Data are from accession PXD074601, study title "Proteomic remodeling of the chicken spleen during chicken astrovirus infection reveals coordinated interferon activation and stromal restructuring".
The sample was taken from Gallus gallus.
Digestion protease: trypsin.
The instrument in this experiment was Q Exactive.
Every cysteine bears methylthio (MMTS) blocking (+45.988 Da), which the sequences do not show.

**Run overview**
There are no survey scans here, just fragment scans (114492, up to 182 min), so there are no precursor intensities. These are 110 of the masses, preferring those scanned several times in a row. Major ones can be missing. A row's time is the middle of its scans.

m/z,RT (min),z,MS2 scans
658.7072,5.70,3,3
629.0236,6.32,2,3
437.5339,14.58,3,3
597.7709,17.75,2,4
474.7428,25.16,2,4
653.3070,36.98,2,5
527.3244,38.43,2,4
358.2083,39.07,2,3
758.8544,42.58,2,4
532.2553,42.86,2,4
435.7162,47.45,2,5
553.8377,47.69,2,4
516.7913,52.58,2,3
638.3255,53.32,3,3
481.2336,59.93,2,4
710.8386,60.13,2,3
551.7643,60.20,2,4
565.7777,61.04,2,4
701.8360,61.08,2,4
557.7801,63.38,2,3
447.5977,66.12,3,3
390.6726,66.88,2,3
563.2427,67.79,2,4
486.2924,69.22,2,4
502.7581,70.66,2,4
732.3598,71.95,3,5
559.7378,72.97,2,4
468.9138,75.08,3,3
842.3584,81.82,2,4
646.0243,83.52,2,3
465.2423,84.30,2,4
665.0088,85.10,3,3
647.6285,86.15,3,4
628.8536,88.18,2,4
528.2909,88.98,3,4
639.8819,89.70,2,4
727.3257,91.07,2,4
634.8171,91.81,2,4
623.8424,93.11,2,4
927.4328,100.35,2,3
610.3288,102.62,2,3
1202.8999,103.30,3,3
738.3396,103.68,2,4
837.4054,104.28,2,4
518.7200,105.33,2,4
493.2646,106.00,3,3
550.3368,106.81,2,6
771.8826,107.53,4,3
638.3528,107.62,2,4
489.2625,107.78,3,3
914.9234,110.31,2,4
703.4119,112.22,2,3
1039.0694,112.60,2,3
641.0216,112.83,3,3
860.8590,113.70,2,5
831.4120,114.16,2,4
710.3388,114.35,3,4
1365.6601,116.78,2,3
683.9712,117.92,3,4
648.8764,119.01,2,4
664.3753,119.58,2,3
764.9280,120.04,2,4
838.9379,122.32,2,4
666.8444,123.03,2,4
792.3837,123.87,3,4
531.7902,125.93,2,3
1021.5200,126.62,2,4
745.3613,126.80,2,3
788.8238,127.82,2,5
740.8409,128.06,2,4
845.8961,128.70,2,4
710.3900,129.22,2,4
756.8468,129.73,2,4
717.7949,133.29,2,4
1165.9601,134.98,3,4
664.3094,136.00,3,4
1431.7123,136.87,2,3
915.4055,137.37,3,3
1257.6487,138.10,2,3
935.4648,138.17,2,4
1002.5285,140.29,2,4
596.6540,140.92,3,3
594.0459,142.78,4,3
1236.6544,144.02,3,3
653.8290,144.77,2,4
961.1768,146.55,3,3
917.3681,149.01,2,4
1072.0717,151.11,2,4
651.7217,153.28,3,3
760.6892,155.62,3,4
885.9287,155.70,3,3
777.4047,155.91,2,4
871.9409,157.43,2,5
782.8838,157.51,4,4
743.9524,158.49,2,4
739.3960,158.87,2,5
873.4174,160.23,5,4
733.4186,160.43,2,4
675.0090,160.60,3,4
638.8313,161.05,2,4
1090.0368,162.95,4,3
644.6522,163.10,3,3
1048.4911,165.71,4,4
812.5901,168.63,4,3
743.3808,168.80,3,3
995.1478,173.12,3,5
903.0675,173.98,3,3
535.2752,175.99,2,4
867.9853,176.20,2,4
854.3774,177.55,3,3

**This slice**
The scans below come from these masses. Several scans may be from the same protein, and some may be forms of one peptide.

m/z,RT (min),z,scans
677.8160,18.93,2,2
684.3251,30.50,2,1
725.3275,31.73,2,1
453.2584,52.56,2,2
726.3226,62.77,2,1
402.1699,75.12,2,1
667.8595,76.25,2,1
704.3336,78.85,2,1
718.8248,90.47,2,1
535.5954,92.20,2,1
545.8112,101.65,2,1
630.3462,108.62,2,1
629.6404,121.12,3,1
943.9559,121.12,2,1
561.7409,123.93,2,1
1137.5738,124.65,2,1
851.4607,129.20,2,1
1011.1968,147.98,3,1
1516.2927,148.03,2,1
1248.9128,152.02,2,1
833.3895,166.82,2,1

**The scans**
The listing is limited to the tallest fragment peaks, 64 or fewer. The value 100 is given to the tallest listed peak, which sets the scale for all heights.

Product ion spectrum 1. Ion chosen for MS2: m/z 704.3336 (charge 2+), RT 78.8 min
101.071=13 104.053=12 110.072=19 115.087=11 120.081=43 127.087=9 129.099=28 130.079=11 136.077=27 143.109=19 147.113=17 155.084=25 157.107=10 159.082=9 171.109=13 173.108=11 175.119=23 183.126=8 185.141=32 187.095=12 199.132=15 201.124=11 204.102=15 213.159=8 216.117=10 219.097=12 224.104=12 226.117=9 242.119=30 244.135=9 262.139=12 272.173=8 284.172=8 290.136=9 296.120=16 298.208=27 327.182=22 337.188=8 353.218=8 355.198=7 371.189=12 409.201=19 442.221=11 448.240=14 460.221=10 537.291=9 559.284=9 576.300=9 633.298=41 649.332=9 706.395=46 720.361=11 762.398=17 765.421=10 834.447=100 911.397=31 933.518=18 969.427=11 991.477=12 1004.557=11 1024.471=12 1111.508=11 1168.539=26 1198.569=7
Hits:
1. AAPGSLCSVQSVDK (prob. 99%)
Peak assignments: 633.298: y12^2, 911.397: y8, 1168.539: y11, 147.113: y1, 762.398: y7, 448.240: y4, 101.071: immonium Q, 262.139: y2, 1024.471: y9, 115.087: a2, 1111.508: y10, 576.300: y5

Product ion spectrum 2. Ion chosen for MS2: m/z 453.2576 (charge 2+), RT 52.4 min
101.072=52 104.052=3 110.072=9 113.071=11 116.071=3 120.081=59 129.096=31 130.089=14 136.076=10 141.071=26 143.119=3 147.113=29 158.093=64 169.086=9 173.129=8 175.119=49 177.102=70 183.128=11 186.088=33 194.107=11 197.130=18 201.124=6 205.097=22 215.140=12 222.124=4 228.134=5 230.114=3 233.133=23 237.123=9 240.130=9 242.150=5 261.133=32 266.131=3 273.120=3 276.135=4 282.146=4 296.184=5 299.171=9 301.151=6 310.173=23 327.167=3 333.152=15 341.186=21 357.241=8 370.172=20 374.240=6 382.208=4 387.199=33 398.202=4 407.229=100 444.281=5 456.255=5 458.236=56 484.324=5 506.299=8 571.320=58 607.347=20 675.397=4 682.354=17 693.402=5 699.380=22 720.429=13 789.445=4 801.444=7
Hits:
1. NAITVPYK (prob. 99%)
Peak assignments: 407.229: y3, 158.093: a2, 186.088: b2, 147.113: y1, 310.173: y2, 607.347: y5, 130.089: y1-NH3, 720.429: y6, 136.076: immonium Y, 299.171: b3, 506.299: y4, 382.208: b4-H2O, 282.146: b3-NH3
Probable co-eluting peptide: GFQIAPDR, charge 2, m/z 452.24; its peaks: 175.119: y1, 205.097: b2, 387.199: y3, 458.236: y4, 571.320: y5, 699.380: y6

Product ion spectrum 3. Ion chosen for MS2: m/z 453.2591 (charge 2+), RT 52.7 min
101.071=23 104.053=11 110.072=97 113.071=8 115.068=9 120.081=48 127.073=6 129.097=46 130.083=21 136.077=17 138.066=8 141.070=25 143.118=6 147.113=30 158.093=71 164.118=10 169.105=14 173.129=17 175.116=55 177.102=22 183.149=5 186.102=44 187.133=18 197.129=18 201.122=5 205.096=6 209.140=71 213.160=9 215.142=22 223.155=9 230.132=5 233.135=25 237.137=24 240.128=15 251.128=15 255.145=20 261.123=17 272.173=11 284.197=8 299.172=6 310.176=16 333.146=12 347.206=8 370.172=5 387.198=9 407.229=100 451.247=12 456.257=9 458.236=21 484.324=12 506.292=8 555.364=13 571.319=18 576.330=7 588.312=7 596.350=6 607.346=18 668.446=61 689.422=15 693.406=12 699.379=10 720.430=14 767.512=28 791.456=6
Same precursor as scan 2 and at about the same time. Recurring here: that scan's b3, y1, y2, y3, y5 and y6.
Hits:
1. NAITVPYK (prob. 99%)
Peak assignments: 407.229: y3, 158.093: a2, 147.113: y1, 607.346: y5, 136.077: immonium Y, 310.176: y2, 720.430: y6, 299.172: b3
Probable co-eluting peptide: GFQIAPDR, charge 2, m/z 452.24; its peaks: 205.096: b2, 387.198: y3, 458.236: y4, 571.319: y5, 699.379: y6

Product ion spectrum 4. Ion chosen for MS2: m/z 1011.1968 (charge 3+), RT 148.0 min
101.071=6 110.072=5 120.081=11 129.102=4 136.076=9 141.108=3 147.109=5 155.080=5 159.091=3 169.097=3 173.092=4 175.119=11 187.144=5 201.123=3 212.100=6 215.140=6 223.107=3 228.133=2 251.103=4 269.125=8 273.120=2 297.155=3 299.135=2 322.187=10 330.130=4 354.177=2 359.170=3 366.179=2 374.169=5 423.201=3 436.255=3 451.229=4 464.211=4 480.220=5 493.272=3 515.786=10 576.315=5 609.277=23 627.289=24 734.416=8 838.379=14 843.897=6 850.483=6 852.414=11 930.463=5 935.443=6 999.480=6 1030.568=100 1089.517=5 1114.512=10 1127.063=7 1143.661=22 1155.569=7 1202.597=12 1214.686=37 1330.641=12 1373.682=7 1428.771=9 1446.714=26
Hits:
1. GPGGPGGFPGGPPGLQSGQTIALPAQGLIEFR as its M+1 isotope (prob. 98%)
Peak assignments: 1030.568: y9, 1214.686: y11, 627.289: b8, 609.277: b8-H2O, 1143.661: y10, 838.379: b11, 1330.641: b16, 1202.597: b15, 120.081: immonium F, 175.119: y1, 515.786: y9^2, 322.187: y2, 734.416: y6, 269.125: b4, 212.100: b3, 215.140: internal TI, 101.071: immonium Q, 935.443: b12, 187.144: internal TI-CO, 1089.517: b14, 480.220: b7, 155.080: b2, 374.169: internal SGQT, 451.229: y3, 297.155: internal PAQ, 169.097: internal PA, 423.201: b6, 359.170: internal PGGF, 273.120: internal QSG, 366.179: b5, 354.177: internal PAQG

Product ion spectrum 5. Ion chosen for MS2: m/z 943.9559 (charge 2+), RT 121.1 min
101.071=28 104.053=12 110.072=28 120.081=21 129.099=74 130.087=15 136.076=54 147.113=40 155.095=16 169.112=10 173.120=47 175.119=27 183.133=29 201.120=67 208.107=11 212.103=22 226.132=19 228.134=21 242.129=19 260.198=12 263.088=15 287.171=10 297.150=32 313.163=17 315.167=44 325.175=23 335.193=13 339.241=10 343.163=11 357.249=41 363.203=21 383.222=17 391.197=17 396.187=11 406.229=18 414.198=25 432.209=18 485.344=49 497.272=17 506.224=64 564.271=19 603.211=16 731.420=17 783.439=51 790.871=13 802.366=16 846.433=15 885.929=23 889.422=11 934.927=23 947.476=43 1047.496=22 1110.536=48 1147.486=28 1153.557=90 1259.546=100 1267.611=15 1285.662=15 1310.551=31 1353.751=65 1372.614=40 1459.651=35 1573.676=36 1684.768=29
Hits:
1. ISLNSLCYTDMDKPIK (prob. 99%)
Peak assignments: 1259.546: y10, 201.120: b2, 136.076: immonium Y, 485.344: y4, 1110.536: y9, 315.167: internal SLN, 947.476: y8, 357.249: y3, 1372.614: y11, 147.113: y1, 1573.676: y13, 1459.651: y12, 934.927: precursor-H2O^2, 497.272: b5-H2O, 731.420: y6, 846.433: y7, 130.087: y1-NH3, 104.053: immonium M, 260.198: y2

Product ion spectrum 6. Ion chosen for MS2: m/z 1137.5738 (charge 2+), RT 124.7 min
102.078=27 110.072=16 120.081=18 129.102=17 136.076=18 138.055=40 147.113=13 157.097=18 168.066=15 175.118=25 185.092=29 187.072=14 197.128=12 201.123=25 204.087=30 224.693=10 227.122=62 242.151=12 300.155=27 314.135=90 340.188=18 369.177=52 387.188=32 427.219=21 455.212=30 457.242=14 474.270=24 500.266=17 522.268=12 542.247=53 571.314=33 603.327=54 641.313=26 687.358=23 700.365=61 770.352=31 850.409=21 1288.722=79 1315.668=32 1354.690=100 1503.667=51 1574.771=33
Hits:
1. DALSLAQMQEQTLQLEQQAK as its M+1 isotope (prob. 90%)
Peak assignments: 369.177: b4-H2O, 1574.771: y13, 571.314: b6, 387.188: b4, 1315.668: y11, 300.155: b3, 201.123: y2-NH3, 474.270: y4, 500.266: b5, 129.102: y1-H2O, 457.242: y4-NH3, 187.072: b2, 147.113: y1

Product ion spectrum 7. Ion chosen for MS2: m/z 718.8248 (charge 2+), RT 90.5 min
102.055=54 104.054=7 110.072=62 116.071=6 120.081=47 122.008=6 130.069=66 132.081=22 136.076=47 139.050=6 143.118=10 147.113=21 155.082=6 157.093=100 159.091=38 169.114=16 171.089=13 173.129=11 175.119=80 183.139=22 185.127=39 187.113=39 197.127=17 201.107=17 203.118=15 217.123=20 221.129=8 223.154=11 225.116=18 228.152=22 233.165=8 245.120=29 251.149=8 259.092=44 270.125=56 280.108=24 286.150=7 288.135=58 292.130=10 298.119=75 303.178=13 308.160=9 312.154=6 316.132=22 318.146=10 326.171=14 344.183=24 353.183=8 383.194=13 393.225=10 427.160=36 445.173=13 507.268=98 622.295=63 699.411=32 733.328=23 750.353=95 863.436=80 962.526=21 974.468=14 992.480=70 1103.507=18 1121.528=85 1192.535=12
Hits:
1. EWEELQDGFQR (prob. 99%)
Peak assignments: 507.268: y4, 750.353: y6, 1121.528: y9, 175.119: y1, 863.436: y7, 298.119: b2-H2O, 992.480: y8, 622.295: y5, 288.135: a2, 102.055: a1, 120.081: immonium F, 259.092: internal EE, 159.091: immonium W, 427.160: b3-H2O, 733.328: y6-NH3, 316.132: b2, 1103.507: y9-H2O, 974.468: y8-H2O, 445.173: b3, 303.178: y2, 286.150: y2-NH3

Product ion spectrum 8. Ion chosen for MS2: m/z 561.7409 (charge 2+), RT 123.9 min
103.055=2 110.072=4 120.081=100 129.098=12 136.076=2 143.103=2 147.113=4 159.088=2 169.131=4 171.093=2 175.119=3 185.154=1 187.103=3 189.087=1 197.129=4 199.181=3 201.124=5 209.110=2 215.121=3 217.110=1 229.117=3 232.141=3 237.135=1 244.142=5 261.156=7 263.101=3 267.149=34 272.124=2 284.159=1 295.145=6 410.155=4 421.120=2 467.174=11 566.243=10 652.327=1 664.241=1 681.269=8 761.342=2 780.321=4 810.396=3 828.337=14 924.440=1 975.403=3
Hits:
1. FFFDVGCNK (prob. 99%)
Peak assignments: 120.081: immonium F, 267.149: a2, 828.337: y7, 467.174: y4, 566.243: y5, 681.269: y6, 261.156: y2, 295.145: b2, 410.155: y3, 147.113: y1, 975.403: y8, 263.101: internal FD, 272.124: internal DVG, 421.120: internal DVGC, 664.241: y6-NH3

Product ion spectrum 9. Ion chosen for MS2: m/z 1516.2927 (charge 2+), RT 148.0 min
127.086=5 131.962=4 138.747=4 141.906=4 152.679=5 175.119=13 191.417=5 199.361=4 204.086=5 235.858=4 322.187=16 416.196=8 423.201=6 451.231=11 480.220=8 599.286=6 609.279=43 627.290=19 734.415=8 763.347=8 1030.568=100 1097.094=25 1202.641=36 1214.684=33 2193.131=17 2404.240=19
Hits:
1. GPGGPGGFPGGPPGLQSGQTIALPAQGLIEFR as its M+1 isotope (prob. 90%)
Peak assignments: 1030.568: y9, 609.279: b8-H2O, 1202.641: y24^2, 1214.684: y11, 1097.094: y21^2, 627.290: b8, 322.187: y2, 175.119: y1, 451.231: y3, 480.220: b7, 763.347: b10-H2O, 734.415: y6, 423.201: b6, 127.086: a2

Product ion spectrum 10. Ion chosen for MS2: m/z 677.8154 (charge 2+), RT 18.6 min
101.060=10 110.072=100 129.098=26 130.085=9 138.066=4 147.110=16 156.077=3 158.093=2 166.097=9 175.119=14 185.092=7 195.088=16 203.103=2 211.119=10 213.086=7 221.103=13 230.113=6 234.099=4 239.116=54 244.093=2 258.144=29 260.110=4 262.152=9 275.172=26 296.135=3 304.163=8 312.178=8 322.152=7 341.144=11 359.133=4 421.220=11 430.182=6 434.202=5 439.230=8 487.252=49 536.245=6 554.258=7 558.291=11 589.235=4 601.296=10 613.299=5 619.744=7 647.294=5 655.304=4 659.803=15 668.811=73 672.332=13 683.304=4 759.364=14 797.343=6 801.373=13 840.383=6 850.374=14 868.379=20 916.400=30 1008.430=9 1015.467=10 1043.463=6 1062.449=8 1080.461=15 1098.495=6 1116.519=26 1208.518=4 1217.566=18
Hits: no confident match
A peptide near this m/z would explain some peaks: HTTVNENAPDQK, charge 2, m/z 677.32; its peaks: 275.172: y2, 439.230: b4, 487.252: y4, 558.291: y5, 672.332: y6, 801.373: y7

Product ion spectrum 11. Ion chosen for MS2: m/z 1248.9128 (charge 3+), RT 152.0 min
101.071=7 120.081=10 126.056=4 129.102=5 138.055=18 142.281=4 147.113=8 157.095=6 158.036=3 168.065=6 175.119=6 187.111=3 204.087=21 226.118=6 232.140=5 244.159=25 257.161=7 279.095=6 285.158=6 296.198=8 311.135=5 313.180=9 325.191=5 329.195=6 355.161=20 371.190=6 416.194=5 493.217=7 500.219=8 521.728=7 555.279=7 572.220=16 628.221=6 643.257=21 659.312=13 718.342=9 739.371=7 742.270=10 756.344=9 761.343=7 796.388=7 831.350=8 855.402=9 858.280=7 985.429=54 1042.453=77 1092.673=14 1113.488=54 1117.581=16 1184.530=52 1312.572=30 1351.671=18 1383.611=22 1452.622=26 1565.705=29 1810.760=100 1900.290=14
Hits:
1. DYLGDFIEHYAQLGPSSPEQLAQAAGPGGDEGGSGPR as its M+1 isotope (prob. 90%)
Peak assignments: 1042.453: y12, 1113.488: y13, 985.429: y11, 1184.530: y14, 1312.572: y15, 1565.705: b13, 1452.622: b12, 1383.611: y16, 355.161: internal PEQ, 659.312: y7, 120.081: immonium F, 500.219: internal HYAQ, 831.350: y9, 101.071: immonium Q, 521.728: y12^2, 493.217: y11^2, 175.119: y1, 329.195: y3, 371.190: internal EQL, 279.095: b2, 226.118: internal AGP

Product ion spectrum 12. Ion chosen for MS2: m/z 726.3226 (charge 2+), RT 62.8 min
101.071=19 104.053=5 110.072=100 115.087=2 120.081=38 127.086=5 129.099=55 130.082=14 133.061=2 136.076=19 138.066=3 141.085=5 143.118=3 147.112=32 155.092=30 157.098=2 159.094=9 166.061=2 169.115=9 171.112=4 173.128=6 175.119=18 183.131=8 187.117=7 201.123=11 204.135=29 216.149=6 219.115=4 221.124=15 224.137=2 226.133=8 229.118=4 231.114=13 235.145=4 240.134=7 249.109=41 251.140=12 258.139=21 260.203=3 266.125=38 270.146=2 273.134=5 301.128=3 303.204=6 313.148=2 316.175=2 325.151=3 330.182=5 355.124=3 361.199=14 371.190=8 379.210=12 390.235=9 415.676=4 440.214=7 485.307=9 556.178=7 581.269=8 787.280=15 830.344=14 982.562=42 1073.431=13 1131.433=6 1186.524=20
Hits:
1. HQLSN(+0.98)GCFQSVGK (prob. 95%)
Peak assignments: 110.072: immonium H, 120.081: immonium F, 266.125: b2, 147.112: y1, 204.135: y2, 1186.524: y11, 101.071: immonium Q, 787.280: b7, 361.199: b3-H2O, 1073.431: y10, 379.210: b3, 201.123: internal LS, 390.235: y4, 581.269: b5, 303.204: y3, 1131.433: b10-H2O, 173.128: internal LS-CO, 157.098: internal VG

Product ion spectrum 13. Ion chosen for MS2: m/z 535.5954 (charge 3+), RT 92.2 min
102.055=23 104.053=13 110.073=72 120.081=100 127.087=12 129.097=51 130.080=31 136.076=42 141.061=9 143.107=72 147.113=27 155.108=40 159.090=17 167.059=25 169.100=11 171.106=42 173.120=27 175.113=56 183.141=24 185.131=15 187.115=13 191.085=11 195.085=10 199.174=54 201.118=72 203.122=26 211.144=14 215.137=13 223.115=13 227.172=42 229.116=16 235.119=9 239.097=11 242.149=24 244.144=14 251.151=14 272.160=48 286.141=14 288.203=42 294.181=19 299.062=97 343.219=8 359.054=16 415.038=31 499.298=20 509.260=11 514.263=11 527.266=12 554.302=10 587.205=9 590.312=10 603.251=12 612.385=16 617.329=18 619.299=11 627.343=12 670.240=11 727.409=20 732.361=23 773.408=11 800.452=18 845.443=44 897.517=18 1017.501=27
Hits: unknown

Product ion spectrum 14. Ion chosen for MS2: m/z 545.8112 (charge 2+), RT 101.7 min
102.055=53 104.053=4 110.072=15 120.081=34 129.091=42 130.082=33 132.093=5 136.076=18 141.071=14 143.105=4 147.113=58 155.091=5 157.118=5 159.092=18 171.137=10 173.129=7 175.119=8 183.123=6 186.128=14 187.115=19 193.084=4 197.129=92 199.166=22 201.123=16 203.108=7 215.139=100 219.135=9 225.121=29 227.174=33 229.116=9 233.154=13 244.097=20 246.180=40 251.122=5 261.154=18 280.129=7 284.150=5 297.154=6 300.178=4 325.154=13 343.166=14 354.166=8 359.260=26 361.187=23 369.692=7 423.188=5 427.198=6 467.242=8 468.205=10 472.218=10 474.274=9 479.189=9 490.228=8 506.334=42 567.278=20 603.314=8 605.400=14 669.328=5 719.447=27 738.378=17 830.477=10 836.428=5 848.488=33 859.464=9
Hits:
1. ELENVFLVK (prob. 99%)
Peak assignments: 215.139: a2, 147.113: y1, 102.055: a1, 506.334: y4, 246.180: y2, 120.081: immonium F, 848.488: y7, 225.121: b2-H2O, 719.447: y6, 359.260: y3, 361.187: internal NVF, 567.278: b5-H2O, 605.400: y5, 830.477: y7-H2O, 468.205: b4-H2O, 474.274: internal NVFL, 354.166: b3-H2O, 490.228: internal ENVF

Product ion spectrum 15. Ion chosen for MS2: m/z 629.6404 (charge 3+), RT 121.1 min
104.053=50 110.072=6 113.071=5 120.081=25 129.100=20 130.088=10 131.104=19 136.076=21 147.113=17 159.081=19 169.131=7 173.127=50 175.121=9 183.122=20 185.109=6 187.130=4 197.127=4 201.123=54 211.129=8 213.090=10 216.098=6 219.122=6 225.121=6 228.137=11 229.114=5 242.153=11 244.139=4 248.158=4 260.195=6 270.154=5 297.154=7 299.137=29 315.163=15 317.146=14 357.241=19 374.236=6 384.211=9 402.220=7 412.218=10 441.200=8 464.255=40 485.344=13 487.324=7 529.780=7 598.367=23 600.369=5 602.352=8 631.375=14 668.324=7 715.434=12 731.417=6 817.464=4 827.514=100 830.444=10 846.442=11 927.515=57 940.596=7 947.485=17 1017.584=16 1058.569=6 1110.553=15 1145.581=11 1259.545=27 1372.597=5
The same neutral mass as scan 5, at another charge and at about the same time. Shared peaks include scan 5's y1, y2, y4, y6, y7, y8, y9 and y10.
Hits:
1. ISLNSLCYTDMDKPIK (prob. 98%)
Peak assignments: 201.123: b2, 104.053: immonium M, 173.127: a2, 1259.545: y10, 136.076: immonium Y, 147.113: y1, 947.485: y8, 1110.553: y9, 315.163: internal SLN, 485.344: y4, 846.442: y7, 130.088: y1-NH3, 297.154: internal SLN-H2O, 731.417: y6, 260.195: y2, 600.369: y5

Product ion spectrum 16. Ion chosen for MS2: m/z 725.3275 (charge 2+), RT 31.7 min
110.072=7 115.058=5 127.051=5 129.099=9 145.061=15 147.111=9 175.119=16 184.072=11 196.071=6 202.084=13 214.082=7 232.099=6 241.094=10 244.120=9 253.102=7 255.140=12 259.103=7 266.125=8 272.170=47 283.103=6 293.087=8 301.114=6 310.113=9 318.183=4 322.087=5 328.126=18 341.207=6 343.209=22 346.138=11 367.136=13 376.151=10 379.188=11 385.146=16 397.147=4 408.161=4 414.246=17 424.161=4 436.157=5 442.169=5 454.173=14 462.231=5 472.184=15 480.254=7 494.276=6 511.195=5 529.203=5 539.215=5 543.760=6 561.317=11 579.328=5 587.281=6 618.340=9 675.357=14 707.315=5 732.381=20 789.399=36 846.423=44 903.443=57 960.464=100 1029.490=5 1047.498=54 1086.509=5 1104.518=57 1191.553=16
Hits:
1. GGSGSGSGGGGGGGFAAPR (prob. 99%)
Peak assignments: 960.464: y12, 903.443: y11, 1104.518: y14, 1047.498: y13, 272.170: y2, 846.423: y10, 789.399: y9, 343.209: y3, 732.381: y8, 328.126: b5-H2O, 414.246: y4, 1191.553: y15, 385.146: b6-H2O, 175.119: y1, 472.184: b7-H2O, 145.061: internal GS, 675.357: y7, 202.084: b3, 561.317: y5, 346.138: b5, 184.072: b3-H2O, 241.094: b4-H2O, 618.340: y6, 259.103: b4, 543.760: y14-H2O^2, 529.203: b8-H2O, 127.051: internal GS-H2O, 1086.509: y14-H2O, 1029.490: y13-H2O

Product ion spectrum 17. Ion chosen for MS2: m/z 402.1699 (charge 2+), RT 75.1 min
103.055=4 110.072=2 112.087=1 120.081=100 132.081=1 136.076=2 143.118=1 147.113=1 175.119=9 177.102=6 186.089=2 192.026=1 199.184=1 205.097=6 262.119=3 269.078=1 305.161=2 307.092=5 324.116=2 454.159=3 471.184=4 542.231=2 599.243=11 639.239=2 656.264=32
Hits:
1. FGGAFCR (prob. 99%)
Peak assignments: 120.081: immonium F, 656.264: y6, 599.243: y5, 175.119: y1, 177.102: a2, 205.097: b2, 307.092: y2-NH3, 471.184: y3, 454.159: y3-NH3, 262.119: b3, 324.116: y2, 186.089: internal GGA, 639.239: y6-NH3, 112.087: immonium R-NH3

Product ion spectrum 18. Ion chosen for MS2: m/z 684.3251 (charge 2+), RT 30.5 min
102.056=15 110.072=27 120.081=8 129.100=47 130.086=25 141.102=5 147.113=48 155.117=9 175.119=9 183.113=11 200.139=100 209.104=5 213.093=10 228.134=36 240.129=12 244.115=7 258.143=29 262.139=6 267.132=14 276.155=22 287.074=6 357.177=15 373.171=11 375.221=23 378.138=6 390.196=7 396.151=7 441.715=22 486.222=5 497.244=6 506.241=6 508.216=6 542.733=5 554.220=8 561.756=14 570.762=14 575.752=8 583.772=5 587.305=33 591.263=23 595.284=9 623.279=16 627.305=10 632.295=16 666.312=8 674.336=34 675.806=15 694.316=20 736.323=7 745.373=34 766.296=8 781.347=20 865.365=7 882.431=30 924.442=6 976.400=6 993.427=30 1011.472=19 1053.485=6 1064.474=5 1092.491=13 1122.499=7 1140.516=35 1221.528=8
Hits:
1. NIEEHASPDVEK (prob. 99%)
Peak assignments: 200.139: a2, 147.113: y1, 129.100: y1-H2O, 228.134: b2, 1140.516: y10, 745.373: y7, 674.336: y6, 587.305: y5, 993.427: b9, 882.431: y8, 258.143: y2-H2O, 110.072: immonium H, 130.086: y1-NH3, 375.221: y3, 441.715: y8^2, 276.155: y2, 694.316: b6, 781.347: b7, 1011.472: y9, 623.279: b5, 357.177: b3, 675.806: precursor-NH3^2, 102.056: immonium E, 570.762: y10^2, 561.756: y10-H2O^2, 1092.491: b10, 627.305: y11^2, 595.284: a5, 1221.528: b11, 1122.499: y10-H2O, 396.151: internal EEH, 976.400: b9-NH3, 378.138: internal EEH-H2O, 506.241: y9^2, 486.222: b4, 209.104: internal HA

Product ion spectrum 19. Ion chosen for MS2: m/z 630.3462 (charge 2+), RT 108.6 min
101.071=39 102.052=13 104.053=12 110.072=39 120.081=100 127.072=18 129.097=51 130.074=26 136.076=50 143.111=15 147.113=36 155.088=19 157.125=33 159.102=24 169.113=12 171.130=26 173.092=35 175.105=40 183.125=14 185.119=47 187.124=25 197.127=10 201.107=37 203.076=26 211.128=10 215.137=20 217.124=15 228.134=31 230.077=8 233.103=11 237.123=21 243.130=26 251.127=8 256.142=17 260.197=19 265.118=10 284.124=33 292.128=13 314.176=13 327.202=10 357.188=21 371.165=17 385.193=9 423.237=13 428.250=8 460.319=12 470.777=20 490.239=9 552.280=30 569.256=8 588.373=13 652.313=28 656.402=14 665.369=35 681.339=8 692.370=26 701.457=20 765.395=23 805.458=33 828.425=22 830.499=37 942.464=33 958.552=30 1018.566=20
Hits:
1. DSVQEIQSLIK (prob. 90%)
Peak assignments: 101.071: immonium Q, 830.499: y7, 147.113: y1, 284.124: b3-H2O, 958.552: y8, 470.777: y8-H2O^2, 701.457: y6, 260.197: y2, 588.373: y5, 460.319: y4

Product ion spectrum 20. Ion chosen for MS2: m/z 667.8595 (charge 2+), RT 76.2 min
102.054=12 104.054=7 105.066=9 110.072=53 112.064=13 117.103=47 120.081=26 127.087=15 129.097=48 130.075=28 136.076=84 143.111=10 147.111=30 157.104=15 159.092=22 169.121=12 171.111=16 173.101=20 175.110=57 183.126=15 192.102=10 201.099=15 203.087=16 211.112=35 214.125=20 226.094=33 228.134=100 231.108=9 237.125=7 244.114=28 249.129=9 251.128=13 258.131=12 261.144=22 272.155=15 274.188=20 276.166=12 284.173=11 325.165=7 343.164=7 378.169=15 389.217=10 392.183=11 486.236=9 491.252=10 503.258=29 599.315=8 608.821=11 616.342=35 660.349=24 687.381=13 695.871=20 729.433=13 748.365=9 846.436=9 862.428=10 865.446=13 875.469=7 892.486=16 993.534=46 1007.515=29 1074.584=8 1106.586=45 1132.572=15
Hits:
1. VQVDYILNQNK as its M+1 isotope (prob. 99%)
Peak assignments: 228.134: b2, 136.076: immonium Y, 1106.586: y9, 616.342: y5, 147.111: y1, 1007.515: y8, 503.258: y4, 892.486: y7, 378.169: internal VDY, 729.433: y6, 392.183: internal DYI, 608.821: y10-H2O^2, 389.217: y3, 491.252: internal VDYI, 486.236: y4-NH3, 599.315: y5-NH3, 875.469: y7-NH3, 343.164: internal QVD

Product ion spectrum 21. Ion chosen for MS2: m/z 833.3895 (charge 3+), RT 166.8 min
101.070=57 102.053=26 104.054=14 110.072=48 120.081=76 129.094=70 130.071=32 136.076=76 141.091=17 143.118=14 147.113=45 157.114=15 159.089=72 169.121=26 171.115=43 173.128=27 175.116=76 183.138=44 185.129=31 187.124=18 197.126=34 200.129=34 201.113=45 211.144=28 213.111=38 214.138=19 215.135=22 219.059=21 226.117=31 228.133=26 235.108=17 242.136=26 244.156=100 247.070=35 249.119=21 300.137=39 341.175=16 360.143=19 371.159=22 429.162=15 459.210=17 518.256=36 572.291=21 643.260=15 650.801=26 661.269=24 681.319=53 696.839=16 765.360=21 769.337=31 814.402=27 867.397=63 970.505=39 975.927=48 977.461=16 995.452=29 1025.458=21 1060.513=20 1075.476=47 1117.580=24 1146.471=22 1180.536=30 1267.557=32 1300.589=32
Hits:
1. SDPLCVLLQNTSGQQWYEVDR as its M+1 isotope (prob. 85%)
Peak assignments: 136.076: immonium Y, 175.116: y1, 159.089: immonium W, 867.397: y6, 101.070: immonium Q, 681.319: y5, 518.256: y4, 1300.589: b12-NH3, 1267.557: y10, 1180.536: y9, 995.452: y7, 661.269: b6, 572.291: internal PLCVL, 360.143: internal PLC, 459.210: internal PLCV, 977.461: y7-H2O, 643.260: b6-H2O

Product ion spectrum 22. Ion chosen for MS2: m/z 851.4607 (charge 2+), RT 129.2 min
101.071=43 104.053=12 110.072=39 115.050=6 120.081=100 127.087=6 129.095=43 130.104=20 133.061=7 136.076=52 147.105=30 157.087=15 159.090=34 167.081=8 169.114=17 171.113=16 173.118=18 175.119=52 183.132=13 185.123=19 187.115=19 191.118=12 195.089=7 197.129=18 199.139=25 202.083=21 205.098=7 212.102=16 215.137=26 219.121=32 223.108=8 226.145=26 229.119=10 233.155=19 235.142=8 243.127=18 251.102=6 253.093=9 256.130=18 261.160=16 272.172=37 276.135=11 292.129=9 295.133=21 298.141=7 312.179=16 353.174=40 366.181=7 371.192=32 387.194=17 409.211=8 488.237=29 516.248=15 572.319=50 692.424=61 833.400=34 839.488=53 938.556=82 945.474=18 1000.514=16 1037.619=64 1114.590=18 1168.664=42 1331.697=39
Hits:
1. EIQYMVVFPAVIHR (prob. 50%)
2. ELQYMVVFPAVIHR (prob. 50%)
Mass alone cannot separate the I and L versions.
Peak assignments (best match): 120.081: immonium F, 938.556: y8, 1037.619: y9, 692.424: y6, 839.488: y7, 175.119: y1, 136.076: immonium Y, 101.071: immonium Q, 1168.664: y10, 110.072: immonium H, 371.192: b3, 215.137: a2, 171.113: internal AV, 312.179: y2, 516.248: b4-H2O, 104.053: immonium M, 292.129: internal QY

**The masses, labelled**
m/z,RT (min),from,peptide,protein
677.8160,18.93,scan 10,unknown,-
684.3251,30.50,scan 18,NIEEHASPDVEK,RAB8A
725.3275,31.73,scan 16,GGSGSGSGGGGGGGFAAPR,Purine rich element binding protein B (A0A8V0ZEG5)
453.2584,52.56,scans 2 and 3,NAITVPYK,Purine rich element binding protein B (A0A8V0ZEG5)
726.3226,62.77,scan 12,HQLSN(+0.98)GCFQSVGK,A2ML2
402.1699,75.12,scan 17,FGGAFCR,Purine rich element binding protein B (A0A8V0ZEG5)
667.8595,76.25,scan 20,VQVDYILNQNK as its M+1 isotope,A2ML2
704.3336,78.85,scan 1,AAPGSLCSVQSVDK,A2ML2
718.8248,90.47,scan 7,EWEELQDGFQR,TMEM120A
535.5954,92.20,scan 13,unknown,-
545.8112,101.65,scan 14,ELENVFLVK,A2ML2
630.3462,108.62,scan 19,DSVQEIQSLIK,TMEM120A
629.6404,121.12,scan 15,ISLNSLCYTDMDKPIK,CPNE3
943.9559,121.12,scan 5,ISLNSLCYTDMDKPIK,CPNE3
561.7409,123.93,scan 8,FFFDVGCNK,Purine rich element binding protein B (A0A8V0ZEG5)
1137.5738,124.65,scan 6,DALSLAQMQEQTLQLEQQAK as its M+1 isotope,ATAD3B
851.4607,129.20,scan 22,EIQYMVVFPAVIHR (I or L uncertain),A2ML2
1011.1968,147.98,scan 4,GPGGPGGFPGGPPGLQSGQTIALPAQGLIEFR as its M+1 isotope,Purine rich element binding protein B (A0A8V0ZEG5)
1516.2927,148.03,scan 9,GPGGPGGFPGGPPGLQSGQTIALPAQGLIEFR as its M+1 isotope,Purine rich element binding protein B (A0A8V0ZEG5)
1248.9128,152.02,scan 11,DYLGDFIEHYAQLGPSSPEQLAQAAGPGGDEGGSGPR as its M+1 isotope,Purine rich element binding protein B (A0A8V0ZEG5)
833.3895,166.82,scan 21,SDPLCVLLQNTSGQQWYEVDR as its M+1 isotope,CPNE3

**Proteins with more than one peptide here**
- Scans 1, 12, 14, 20 and 22: 5 peptides of Alpha-2-macroglobulin-like protein 1 (A2ML2, A0A8V0ZS34). These scans cover residues 22-35, 473-483, 588-601, 1069-1081 and 1368-1376 of its 1441 residues.
- Scans 2, 3, 4, 8, 9, 11, 16 and 17: 6 peptides of Purine rich element binding protein B (LOC107049543, A0A8V0ZEG5). These scans cover residues 11-29, 107-143, 180-211, 258-266, 282-289 and 294-300 of its 344 residues.
- Scans 5, 15 and 21: 2 peptides of Copine-3 (CPNE3, A0A8V0YMC1). These scans cover residues 27-47 and 196-211 of its 539 residues.
- Scans 7 and 19: 2 peptides of Transmembrane protein 120A (TMEM120A, A0A8V1AL89). These scans cover residues 10-20 and 73-83 of its 468 residues.